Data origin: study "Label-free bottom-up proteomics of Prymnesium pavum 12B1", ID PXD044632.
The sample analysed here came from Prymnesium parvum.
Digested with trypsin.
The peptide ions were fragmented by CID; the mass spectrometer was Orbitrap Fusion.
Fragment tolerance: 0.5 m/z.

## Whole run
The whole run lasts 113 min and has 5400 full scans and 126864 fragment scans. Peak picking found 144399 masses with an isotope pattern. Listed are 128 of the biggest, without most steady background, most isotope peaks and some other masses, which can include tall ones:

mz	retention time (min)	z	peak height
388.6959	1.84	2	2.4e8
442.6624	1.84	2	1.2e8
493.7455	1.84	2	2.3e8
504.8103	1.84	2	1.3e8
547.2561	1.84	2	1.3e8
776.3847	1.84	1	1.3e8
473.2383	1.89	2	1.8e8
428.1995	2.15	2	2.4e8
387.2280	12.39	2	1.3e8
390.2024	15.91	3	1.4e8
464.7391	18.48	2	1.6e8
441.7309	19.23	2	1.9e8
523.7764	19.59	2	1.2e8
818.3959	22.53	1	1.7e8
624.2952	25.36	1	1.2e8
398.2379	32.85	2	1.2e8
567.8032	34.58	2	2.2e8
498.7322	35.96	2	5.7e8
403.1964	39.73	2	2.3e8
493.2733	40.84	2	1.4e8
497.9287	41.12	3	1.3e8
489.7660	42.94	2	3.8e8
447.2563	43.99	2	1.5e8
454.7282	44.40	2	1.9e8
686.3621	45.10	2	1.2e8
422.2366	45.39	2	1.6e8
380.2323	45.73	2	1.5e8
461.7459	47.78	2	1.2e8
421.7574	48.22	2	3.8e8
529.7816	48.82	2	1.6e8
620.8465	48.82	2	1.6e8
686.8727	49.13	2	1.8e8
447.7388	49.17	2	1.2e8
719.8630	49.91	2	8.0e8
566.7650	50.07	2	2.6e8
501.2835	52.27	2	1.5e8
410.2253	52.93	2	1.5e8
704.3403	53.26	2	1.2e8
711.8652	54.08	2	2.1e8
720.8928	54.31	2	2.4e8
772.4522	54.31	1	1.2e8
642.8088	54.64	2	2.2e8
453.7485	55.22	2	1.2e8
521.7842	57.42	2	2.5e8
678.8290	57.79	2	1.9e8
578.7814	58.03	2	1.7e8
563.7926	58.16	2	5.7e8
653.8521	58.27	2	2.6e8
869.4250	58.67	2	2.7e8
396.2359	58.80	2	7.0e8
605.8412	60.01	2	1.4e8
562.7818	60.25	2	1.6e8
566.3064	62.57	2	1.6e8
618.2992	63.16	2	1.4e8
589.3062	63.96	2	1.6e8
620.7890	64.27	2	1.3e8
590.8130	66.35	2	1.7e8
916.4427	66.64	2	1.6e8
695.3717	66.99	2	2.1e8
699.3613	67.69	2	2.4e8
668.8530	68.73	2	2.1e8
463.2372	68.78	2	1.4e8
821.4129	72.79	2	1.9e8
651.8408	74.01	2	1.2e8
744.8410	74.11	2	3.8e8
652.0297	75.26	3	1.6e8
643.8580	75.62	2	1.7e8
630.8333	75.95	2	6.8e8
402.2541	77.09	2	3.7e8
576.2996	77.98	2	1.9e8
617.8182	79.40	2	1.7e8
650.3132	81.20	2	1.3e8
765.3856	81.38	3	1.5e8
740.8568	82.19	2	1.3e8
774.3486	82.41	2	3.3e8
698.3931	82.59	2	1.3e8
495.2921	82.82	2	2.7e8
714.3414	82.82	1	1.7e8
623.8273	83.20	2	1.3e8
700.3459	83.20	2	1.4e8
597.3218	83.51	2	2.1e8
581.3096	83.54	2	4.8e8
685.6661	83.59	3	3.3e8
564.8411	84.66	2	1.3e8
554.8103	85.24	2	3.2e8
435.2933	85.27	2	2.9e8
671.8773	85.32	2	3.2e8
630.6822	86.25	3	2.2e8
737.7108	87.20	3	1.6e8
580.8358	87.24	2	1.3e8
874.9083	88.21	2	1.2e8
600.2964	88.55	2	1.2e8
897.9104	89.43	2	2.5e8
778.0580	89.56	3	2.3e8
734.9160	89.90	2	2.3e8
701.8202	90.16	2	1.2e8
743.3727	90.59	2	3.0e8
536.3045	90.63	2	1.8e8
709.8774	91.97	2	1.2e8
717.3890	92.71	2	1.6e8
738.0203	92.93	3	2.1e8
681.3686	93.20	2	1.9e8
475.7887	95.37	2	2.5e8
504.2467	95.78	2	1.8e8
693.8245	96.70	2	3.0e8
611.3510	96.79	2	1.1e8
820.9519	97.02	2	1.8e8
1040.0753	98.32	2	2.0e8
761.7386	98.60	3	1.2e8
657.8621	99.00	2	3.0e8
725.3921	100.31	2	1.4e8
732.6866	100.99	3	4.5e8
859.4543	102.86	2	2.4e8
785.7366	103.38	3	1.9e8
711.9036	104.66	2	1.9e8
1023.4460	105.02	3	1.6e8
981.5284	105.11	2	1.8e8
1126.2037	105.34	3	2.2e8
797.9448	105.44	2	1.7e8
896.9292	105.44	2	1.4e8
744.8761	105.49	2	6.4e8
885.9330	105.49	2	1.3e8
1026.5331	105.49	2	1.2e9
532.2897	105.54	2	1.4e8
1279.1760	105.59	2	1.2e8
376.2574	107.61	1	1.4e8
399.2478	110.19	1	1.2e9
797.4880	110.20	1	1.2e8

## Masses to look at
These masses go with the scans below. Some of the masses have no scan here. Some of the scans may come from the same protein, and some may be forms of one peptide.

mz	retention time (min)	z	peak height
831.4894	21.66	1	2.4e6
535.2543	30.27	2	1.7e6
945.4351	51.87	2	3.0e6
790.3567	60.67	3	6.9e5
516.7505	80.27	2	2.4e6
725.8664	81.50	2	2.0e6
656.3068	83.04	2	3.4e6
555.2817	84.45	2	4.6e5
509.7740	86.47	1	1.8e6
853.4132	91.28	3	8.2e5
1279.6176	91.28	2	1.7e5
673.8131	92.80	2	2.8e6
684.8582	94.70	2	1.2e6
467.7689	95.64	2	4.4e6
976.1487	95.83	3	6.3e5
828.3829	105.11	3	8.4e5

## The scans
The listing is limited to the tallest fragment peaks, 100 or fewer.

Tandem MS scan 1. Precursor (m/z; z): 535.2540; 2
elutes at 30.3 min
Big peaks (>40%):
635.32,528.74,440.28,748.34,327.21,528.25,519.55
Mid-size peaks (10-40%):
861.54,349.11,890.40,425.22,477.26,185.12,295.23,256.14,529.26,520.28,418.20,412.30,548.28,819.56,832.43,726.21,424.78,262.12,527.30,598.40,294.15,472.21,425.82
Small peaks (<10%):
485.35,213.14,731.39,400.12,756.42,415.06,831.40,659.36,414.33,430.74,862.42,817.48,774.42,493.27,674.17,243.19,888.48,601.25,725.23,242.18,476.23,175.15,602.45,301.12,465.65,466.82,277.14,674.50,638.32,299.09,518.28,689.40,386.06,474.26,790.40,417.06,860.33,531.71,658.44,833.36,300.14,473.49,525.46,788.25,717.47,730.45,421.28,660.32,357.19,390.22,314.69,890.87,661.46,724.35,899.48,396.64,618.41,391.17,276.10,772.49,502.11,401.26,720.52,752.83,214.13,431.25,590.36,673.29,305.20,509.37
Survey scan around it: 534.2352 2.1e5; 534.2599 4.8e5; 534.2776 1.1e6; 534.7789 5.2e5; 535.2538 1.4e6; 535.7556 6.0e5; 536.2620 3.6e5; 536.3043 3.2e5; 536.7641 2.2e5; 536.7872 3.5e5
Assigned peaks: none made
Proposed peptide: not identified

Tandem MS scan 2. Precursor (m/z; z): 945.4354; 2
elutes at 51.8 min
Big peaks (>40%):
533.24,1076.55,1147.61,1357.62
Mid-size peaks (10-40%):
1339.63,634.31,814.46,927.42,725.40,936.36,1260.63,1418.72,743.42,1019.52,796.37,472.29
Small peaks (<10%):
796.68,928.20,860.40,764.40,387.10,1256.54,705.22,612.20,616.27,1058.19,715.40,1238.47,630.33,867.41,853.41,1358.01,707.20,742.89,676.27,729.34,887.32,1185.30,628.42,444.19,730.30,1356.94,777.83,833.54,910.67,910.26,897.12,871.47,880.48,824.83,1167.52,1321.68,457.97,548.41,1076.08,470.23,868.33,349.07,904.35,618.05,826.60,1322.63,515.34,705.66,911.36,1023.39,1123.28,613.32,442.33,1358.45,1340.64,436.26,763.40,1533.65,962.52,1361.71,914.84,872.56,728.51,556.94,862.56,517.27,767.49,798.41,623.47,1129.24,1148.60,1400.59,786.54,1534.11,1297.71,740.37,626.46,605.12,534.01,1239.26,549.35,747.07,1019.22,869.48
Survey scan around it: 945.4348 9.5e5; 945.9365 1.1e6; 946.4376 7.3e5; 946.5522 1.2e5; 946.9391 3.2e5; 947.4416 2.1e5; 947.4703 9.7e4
Assigned peaks:
436.26: y4
533.24: y5
634.31: y6
705.22: y7
833.54: y8
962.52: y9
1019.52: y10
1076.55: y11
1147.61: y12
1260.63: y13
1361.71: y14
1418.72: y15
1533.65: y16
860.40: y18^2
472.29: b5
630.33: b7
743.42: b8
814.46: b9
871.47: b10
1256.54: b14
1357.62: b15
515.34: y5-H2O
612.20: b7-H2O
725.40: b8-H2O
796.37: b9-H2O
853.41: b10-H2O
1167.52: b13-H2O
1339.63: b15-H2O
444.19: a5
715.40: a8
936.36: parent-H2O^2
872.56: b10 isotope
1148.60: y12 isotope
Proposed peptide: GIADDGTIAGGEQATPSSDK [confident, 99%]

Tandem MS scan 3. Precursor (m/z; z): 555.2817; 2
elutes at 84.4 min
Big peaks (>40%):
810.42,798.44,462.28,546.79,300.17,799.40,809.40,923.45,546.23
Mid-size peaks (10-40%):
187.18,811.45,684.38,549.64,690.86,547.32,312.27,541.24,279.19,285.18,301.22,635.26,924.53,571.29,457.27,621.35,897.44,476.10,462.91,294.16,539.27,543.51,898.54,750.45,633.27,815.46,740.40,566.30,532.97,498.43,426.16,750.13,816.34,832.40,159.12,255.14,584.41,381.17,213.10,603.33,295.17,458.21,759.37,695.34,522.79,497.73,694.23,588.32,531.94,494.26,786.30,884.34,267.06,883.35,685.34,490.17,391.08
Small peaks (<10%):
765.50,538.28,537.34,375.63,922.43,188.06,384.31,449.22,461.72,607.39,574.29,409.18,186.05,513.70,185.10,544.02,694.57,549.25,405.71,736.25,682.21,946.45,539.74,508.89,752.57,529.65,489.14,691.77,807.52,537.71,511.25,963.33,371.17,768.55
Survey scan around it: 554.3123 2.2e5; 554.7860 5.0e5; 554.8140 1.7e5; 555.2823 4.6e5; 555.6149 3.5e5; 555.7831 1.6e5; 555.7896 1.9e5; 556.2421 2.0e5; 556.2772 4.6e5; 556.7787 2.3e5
Assigned peaks:
457.27: y3
571.29: y4
684.38: y5
798.44: y6
897.44: y7
213.10: b2
312.27: b3
426.16: b4
539.27: b5
963.33: b8
409.18: b4-NH3
946.45: b8-NH3
185.10: a2
511.25: a5
294.16: y2 or b3-H2O
546.23: parent-H2O^2
685.34: y5 isotope
799.40: y6 isotope
Proposed peptide: DPVNLNYFK [confident, 99%]

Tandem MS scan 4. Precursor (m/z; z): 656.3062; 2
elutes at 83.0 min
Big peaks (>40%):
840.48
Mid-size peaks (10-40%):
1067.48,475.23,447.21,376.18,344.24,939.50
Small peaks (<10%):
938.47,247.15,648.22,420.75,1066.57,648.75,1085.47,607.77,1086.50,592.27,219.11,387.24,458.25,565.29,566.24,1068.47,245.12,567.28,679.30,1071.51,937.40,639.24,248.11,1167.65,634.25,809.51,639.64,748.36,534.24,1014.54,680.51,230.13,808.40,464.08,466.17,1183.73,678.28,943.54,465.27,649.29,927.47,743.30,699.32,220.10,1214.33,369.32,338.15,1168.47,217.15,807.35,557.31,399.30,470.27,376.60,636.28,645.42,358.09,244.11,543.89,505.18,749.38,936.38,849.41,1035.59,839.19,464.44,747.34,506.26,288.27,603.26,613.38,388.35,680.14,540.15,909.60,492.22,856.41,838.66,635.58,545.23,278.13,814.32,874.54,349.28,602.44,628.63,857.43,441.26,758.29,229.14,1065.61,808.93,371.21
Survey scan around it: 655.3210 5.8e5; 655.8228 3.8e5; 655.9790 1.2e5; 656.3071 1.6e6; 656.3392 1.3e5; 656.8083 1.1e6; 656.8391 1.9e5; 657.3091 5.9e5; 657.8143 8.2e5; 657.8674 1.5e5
Assigned peaks:
464.08: y4
565.29: y5
678.28: y6
807.35: y7
247.15: b2
376.18: b3
505.18: b4
634.25: b5
447.21: y4-NH3
358.09: b3-H2O
219.11: a2
648.22: parent-NH3^2
Proposed peptide: VFEEELTDAMK [fairly confident, 90%]

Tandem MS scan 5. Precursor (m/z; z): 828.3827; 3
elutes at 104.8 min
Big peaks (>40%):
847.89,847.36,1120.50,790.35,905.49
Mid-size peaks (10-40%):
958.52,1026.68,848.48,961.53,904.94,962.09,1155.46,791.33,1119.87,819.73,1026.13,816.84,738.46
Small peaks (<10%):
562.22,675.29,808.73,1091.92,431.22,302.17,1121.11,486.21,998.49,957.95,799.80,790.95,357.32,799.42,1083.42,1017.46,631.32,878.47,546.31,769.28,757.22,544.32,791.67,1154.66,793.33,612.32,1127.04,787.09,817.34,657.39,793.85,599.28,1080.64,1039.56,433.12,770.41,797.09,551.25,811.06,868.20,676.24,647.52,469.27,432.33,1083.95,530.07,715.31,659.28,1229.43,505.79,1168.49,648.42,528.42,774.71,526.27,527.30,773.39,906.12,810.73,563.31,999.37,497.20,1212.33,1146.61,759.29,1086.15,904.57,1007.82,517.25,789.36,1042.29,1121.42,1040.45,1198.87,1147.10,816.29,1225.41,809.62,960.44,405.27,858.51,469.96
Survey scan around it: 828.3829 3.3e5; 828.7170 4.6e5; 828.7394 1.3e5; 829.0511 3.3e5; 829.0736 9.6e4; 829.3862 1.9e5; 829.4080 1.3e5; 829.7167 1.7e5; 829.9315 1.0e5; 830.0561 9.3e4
Assigned peaks:
847.89: y14^2
904.94: y15^2
961.53: y16^2
1026.13: y17^2
1091.92: y18^2
1120.50: y19^2
302.17: b3
433.12: b4
562.22: b5
675.29: b6
790.35: b7
1155.46: b20^2
563.31: b5 isotope
676.24: b6 isotope
Proposed peptide: LMGMELDPPFESDLEYEKPSR [fairly confident, 90%]

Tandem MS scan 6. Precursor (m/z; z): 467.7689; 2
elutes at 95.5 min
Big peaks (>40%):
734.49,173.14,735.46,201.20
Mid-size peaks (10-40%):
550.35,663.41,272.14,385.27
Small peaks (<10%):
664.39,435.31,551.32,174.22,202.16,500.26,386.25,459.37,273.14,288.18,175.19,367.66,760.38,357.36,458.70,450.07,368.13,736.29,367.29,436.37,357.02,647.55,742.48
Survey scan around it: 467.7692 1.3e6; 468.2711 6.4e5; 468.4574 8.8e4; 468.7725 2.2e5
Assigned peaks:
175.19: y1
288.18: y2
435.31: y3
550.35: y4
663.41: y5
734.49: y6
367.66: y6^2
201.20: b2
272.14: b3
385.27: b4
500.26: b5
367.29: b4-H2O
742.48: b7-H2O
173.14: a2
386.25: b4 isotope
436.37: y3 isotope
551.32: y4 isotope
664.39: y5 isotope
735.46: y6 isotope
Proposed peptide: SIALDFLR [confident, 99%]

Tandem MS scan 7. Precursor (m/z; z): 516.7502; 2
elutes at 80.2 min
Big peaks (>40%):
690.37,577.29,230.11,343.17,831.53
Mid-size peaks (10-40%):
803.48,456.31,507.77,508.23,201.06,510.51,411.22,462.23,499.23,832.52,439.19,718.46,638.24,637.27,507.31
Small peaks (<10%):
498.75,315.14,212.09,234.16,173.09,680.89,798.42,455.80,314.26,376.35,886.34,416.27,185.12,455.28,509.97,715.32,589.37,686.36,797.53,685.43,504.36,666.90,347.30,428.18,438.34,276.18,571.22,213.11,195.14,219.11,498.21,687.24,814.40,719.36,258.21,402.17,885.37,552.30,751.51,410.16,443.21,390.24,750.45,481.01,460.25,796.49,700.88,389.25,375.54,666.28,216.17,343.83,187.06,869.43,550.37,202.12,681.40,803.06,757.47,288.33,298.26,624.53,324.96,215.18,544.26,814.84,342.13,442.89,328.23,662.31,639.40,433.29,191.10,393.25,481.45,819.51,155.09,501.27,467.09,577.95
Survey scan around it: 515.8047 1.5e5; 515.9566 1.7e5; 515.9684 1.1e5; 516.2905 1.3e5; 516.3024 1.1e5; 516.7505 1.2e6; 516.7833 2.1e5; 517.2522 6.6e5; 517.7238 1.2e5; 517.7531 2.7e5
Assigned peaks:
276.18: y2
462.23: y3
577.29: y4
690.37: y5
803.48: y6
230.11: b2
343.17: b3
456.31: b4
571.22: b5
757.47: b6
886.34: b7
258.21: y2-H2O
212.09: b2-H2O
438.34: b4-H2O
439.19: b4-NH3
869.43: b7-NH3
315.14: a3
507.77: parent-H2O^2
Proposed peptide: DNLIDWEK [confident, 99%]

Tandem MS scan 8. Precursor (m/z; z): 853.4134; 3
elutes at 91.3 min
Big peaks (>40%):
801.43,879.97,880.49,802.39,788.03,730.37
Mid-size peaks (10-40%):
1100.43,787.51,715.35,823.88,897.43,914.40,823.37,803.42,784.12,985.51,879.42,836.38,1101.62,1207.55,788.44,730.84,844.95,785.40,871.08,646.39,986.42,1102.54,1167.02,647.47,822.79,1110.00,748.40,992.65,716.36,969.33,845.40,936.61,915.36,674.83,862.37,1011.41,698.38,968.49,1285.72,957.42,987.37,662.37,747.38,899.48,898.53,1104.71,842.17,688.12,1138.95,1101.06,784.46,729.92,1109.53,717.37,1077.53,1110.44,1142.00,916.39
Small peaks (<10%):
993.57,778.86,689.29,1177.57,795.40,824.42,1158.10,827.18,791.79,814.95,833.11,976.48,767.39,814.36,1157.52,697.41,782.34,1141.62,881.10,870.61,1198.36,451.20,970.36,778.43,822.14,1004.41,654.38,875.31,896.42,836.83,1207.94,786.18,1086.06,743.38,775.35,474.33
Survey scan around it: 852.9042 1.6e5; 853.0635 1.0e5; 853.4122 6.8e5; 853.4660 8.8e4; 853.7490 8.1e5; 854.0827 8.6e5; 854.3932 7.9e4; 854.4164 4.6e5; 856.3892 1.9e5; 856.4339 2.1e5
Assigned peaks:
474.33: y4
646.39: y6
747.38: y7
875.31: y8
1104.71: y10
730.37: y13^2
787.51: y14^2
879.42: y16^2
1086.06: y20^2
688.12: b6
801.43: b7
914.40: b8
1100.43: b10
896.42: b8-H2O
778.43: b14^2 or y14-H2O^2
897.43: b8-NH3 or b16-H2O^2
802.39: b7 isotope
915.36: b8 isotope
Proposed peptide: NLC(cam)DANIIADPEQTQQTGDTLIK [confident, 99%]

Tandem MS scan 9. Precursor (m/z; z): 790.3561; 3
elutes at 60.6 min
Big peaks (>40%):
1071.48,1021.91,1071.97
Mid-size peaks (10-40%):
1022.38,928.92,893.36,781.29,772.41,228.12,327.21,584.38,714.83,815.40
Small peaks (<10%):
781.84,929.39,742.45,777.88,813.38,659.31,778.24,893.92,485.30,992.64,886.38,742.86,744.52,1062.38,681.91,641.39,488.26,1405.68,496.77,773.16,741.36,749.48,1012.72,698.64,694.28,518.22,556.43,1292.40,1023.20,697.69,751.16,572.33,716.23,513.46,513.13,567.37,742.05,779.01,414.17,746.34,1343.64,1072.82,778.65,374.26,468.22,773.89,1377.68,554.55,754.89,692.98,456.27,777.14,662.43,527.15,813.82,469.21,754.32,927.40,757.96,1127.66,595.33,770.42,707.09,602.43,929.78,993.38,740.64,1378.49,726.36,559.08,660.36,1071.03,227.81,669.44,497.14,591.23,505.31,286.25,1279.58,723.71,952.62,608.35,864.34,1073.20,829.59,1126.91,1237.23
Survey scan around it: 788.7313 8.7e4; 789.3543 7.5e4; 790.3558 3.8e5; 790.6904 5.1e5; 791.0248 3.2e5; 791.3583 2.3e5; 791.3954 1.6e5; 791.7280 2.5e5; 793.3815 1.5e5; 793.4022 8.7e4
Assigned peaks:
488.26: y4
602.43: y5
659.31: y6
992.64: y9
742.45: y14^2
777.88: y15^2
813.38: y16^2
893.36: y17^2
928.92: y18^2
1021.91: y19^2
1071.48: y20^2
714.83: y20^3
228.12: b2
327.21: b3
584.38: b5
815.40: b7
886.38: b8
1377.68: b13
726.36: b6-H2O
660.36: y6 isotope
1378.49: b13 isotope
Proposed peptide: VQVWAC(cam)AASDSSDPVHGNANQR [confident, 99%]

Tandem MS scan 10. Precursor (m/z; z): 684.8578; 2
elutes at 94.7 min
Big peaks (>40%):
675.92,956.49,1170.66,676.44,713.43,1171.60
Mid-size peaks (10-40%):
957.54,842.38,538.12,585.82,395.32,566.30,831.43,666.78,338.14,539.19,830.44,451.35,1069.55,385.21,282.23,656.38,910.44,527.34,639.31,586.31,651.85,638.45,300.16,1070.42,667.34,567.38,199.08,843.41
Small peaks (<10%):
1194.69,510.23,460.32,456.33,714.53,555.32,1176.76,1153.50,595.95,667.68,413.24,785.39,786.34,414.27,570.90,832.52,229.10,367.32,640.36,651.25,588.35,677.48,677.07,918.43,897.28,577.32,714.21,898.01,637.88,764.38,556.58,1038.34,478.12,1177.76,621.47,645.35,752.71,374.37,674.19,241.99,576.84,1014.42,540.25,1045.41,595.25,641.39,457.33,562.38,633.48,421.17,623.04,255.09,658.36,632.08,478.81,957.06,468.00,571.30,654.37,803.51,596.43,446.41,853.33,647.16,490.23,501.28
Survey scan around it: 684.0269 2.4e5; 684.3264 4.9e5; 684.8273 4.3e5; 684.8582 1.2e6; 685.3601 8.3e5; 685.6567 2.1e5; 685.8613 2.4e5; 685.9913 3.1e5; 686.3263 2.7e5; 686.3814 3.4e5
Assigned peaks:
338.14: y2
451.35: y3
566.30: y4
713.43: y5
842.38: y6
956.49: y7
1069.55: y8
1170.66: y9
585.82: y9^2
199.08: b2
300.16: b3
527.34: b5
656.38: b6
803.51: b7
918.43: b8
1194.69: b10
282.23: b3-H2O
395.32: b4-H2O
510.23: b5-NH3
638.45: b6-H2O
639.31: b6-NH3
785.39: b7-H2O
385.21: a4
675.92: parent-H2O^2
567.38: y4 isotope
640.36: b6-NH3 isotope
843.41: y6 isotope
1070.42: y8 isotope
1171.60: y9 isotope
Proposed peptide: VVTINEFDLYR [confident, 99%]

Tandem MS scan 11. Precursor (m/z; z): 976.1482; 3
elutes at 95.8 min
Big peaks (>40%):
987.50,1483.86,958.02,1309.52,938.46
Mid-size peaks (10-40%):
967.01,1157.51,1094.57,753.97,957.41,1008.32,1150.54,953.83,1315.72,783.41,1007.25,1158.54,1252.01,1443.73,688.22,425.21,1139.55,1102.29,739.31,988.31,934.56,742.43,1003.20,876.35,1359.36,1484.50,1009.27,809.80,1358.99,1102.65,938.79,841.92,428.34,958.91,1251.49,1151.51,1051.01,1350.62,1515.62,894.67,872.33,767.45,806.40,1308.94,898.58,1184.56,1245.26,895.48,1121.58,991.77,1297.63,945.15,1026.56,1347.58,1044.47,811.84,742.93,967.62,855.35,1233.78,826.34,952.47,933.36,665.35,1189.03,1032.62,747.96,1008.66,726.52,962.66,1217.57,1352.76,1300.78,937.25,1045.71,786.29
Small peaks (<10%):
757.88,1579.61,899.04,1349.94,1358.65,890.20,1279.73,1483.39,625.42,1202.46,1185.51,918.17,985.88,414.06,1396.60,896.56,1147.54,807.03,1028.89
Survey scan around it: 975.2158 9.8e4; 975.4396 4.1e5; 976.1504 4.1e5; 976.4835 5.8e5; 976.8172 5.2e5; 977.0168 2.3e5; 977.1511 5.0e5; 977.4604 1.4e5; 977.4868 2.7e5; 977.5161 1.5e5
Assigned peaks:
987.50: y9
1102.65: y10
1483.86: y14
742.43: y14^2
806.40: y15^2
841.92: y16^2
1051.01: y20^2
1094.57: y21^2
1251.49: y24^2
1309.52: y25^2
1358.65: y26^2
938.46: y27^3
425.21: b4
739.31: b7
826.34: b8
957.41: b9
1044.47: b10
1157.51: b11
1443.73: b14
1139.55: b11-H2O
1297.63: b13-H2O
988.31: y9 isotope
Proposed peptide: LPVDGEQSMSLSAKPNGLDPAMQGVWAK [confident, 99%]

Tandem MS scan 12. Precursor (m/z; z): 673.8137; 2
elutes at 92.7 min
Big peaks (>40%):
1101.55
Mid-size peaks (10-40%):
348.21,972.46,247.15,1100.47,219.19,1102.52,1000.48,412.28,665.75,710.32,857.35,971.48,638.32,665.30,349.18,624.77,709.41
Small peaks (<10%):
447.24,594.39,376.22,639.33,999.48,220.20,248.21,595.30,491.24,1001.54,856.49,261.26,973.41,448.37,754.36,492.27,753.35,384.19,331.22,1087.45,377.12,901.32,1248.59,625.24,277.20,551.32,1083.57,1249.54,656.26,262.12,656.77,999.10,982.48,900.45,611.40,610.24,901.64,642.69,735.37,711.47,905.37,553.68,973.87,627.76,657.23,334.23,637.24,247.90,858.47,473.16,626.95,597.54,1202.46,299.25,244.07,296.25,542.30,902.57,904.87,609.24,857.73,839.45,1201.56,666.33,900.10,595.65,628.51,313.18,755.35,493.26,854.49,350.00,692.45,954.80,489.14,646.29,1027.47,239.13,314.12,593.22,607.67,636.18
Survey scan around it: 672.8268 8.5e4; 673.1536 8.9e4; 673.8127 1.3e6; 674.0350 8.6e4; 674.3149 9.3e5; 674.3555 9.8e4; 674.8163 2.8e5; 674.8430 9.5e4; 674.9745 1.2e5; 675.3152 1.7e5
Assigned peaks:
261.26: y2
447.24: y4
594.39: y5
709.41: y6
856.49: y7
971.48: y8
1100.47: y9
624.77: y10^2
247.15: b2
376.22: b3
491.24: b4
638.32: b5
753.35: b6
900.45: b7
999.48: b8
331.22: y3-NH3
1083.57: y9-NH3
473.16: b4-H2O
735.37: b6-H2O
219.19: a2
348.21: y3 or a3
Proposed peptide: VFEDFDFVSNK [confident, 99%]

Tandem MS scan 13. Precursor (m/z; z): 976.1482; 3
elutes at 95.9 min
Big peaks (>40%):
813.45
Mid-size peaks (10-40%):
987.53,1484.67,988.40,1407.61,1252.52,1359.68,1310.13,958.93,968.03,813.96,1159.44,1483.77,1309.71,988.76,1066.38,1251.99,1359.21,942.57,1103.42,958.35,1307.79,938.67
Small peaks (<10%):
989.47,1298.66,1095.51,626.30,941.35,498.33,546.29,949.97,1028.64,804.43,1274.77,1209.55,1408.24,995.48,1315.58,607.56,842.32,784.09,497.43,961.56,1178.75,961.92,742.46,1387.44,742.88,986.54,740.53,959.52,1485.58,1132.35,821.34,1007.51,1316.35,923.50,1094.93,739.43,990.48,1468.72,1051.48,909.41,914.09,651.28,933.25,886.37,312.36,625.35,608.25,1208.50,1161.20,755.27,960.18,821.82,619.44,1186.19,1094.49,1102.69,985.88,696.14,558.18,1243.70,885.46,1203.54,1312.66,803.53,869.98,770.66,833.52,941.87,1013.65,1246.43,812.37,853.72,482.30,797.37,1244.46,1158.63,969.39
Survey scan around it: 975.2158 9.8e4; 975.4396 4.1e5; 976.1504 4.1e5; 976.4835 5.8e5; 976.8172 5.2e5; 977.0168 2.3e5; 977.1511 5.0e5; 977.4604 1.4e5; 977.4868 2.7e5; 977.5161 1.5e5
The same precursor as scan 11 and at about the same time. Recurring here: that scan's b7, y9, y14, y14^2, y24^2 and y27^3.
Assigned peaks:
987.53: y9
1483.77: y14
742.46: y14^2
885.46: y17^2
1158.63: y22^2
1251.99: y24^2
1407.61: y27^2
938.67: y27^3
482.30: b5
739.43: b7
1315.58: b13
1298.66: b13-NH3
988.40: y9 isotope
Proposed peptide: LPVDGEQSMSLSAKPNGLDPAMQGVWAK [confident, 98%]

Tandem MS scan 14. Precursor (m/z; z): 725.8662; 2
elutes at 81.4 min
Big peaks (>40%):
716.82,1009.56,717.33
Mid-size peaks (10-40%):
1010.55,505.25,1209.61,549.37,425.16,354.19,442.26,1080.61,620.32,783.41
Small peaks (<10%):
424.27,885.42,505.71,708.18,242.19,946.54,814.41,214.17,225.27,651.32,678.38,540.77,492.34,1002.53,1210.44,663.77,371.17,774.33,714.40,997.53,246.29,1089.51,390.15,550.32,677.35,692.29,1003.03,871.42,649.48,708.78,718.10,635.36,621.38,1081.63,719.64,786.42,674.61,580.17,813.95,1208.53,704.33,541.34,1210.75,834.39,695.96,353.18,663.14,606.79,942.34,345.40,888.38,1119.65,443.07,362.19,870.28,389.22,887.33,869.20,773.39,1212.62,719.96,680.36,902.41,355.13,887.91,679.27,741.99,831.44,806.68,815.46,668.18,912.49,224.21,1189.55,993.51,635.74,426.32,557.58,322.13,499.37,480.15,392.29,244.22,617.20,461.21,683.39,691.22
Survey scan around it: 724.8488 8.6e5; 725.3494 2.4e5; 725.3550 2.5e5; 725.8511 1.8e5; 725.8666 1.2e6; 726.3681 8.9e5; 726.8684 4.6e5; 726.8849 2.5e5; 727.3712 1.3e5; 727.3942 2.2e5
Assigned peaks:
246.29: y2
345.40: y3
492.34: y4
549.37: y5
620.32: y6
783.41: y7
912.49: y8
1009.56: y9
505.25: y9^2
1080.61: y10
1209.61: y11
242.19: b2
371.17: b3
442.26: b4
831.44: b7
902.41: b8
224.21: b2-H2O
353.18: b3-H2O
354.19: b3-NH3
424.27: b4-H2O
425.16: b4-NH3
651.32: b6-NH3
814.41: b7-NH3
885.42: b8-NH3
1089.51: b10-NH3
214.17: a2
716.82: parent-H2O^2
355.13: b3-NH3 isotope
426.32: b4-NH3 isotope
443.07: b4 isotope
550.32: y5 isotope
621.38: y6 isotope
815.46: b7-NH3 isotope
1010.55: y9 isotope
1081.63: y10 isotope
1210.44: y11 isotope
Proposed peptide: QIEAPEYAGFVAR [confident, 99%]

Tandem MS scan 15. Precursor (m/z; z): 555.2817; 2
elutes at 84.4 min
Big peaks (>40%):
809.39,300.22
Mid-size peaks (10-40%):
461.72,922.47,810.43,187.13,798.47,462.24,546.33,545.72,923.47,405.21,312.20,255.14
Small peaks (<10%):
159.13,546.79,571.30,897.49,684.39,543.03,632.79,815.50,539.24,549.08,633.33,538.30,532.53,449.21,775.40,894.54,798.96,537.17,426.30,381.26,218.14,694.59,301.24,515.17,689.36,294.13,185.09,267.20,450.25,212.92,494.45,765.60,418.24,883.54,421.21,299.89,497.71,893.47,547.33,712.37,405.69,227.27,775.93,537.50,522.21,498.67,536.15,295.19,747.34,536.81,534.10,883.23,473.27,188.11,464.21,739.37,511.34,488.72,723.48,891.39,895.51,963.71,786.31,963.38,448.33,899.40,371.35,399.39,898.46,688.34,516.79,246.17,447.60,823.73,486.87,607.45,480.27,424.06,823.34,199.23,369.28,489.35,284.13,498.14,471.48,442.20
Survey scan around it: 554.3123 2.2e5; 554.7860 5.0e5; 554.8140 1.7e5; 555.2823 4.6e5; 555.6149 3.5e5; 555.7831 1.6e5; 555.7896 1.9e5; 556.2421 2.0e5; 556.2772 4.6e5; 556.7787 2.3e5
Same precursor as scan 3 and at about the same time. The peaks in common include that scan's b3, b4, b5, y4, y5, y6 and y7.
Assigned peaks:
571.30: y4
684.39: y5
798.47: y6
897.49: y7
312.20: b3
426.30: b4
539.24: b5
522.21: b5-NH3
185.09: a2
511.34: a5
546.33: parent-H2O^2
898.46: y7 isotope
Proposed peptide: DPVNLNYFK [fairly confident, 90%]

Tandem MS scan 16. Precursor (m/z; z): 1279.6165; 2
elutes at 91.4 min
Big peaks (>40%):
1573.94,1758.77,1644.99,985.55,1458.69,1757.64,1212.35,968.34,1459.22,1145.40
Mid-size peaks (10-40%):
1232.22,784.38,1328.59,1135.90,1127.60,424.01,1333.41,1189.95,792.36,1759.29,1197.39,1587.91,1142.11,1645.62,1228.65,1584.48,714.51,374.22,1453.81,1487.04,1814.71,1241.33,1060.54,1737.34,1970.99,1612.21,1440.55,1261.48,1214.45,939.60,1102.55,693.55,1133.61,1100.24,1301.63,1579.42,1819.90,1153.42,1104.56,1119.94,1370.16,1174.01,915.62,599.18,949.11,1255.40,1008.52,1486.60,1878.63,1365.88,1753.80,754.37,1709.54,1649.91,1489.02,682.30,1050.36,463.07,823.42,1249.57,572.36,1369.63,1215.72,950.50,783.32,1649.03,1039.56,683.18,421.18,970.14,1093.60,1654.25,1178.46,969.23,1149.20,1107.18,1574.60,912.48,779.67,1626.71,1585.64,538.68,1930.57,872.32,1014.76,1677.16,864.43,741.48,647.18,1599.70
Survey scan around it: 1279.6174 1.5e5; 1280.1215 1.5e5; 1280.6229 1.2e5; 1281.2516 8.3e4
Assigned peaks:
1104.56: y10
1458.69: y13
1573.94: y14
1644.99: y15
1757.64: y16
985.55: b9
1197.39: b11
572.36: y5-NH3
1215.72: y11-NH3
783.32: b7-H2O
784.38: b7-NH3
968.34: b9-NH3
969.23: b9-NH3 isotope
Proposed peptide: NLC(cam)DANIIADPEQTQQTGDTLIK [fairly confident, 90%]

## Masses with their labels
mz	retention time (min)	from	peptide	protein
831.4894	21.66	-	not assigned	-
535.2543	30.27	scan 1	not assigned	-
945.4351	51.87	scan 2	GIADDGTIAGGEQATPSSDK	G protein-coupled receptor kinase (A0AB34IWA1)
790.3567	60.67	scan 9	VQVWAC(cam)AASDSSDPVHGNANQR	Glucosylceramidase (A0AB34K111)
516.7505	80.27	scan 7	DNLIDWEK	G protein-coupled receptor kinase (A0AB34IWA1)
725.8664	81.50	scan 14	QIEAPEYAGFVAR	G protein-coupled receptor kinase (A0AB34IWA1)
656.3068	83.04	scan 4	VFEEELTDAMK	G protein-coupled receptor kinase (A0AB34IWA1)
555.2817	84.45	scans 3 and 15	DPVNLNYFK	G protein-coupled receptor kinase (A0AB34IWA1)
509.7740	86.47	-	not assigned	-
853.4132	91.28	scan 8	NLC(cam)DANIIADPEQTQQTGDTLIK	Glucosylceramidase (A0AB34K111)
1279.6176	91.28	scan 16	NLC(cam)DANIIADPEQTQQTGDTLIK	Glucosylceramidase (A0AB34K111)
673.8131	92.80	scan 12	VFEDFDFVSNK	G protein-coupled receptor kinase (A0AB34IWA1)
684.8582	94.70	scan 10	VVTINEFDLYR	G protein-coupled receptor kinase (A0AB34IWA1)
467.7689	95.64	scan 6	SIALDFLR	G protein-coupled receptor kinase (A0AB34IWA1)
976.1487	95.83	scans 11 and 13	LPVDGEQSMSLSAKPNGLDPAMQGVWAK	Glucosylceramidase (A0AB34K111)
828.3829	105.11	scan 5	LMGMELDPPFESDLEYEKPSR	G protein-coupled receptor kinase (A0AB34IWA1)

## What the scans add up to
- Scans 2, 3, 4, 5, 6, 7, 10, 12, 14 and 15: 9 peptides of G protein-coupled receptor kinase (AB1Y20_007147, A0AB34IWA1). These scans cover residues 22-30, 53-65, 142-152, 294-313, 396-403, 429-457 and 496-517 of its 526 residues.
- Scans 8, 9, 11, 13 and 16: 3 peptides of Glucosylceramidase (AB1Y20_015638, A0AB34K111). These scans cover residues 185-212, 391-413 and 514-535 of its 811 residues.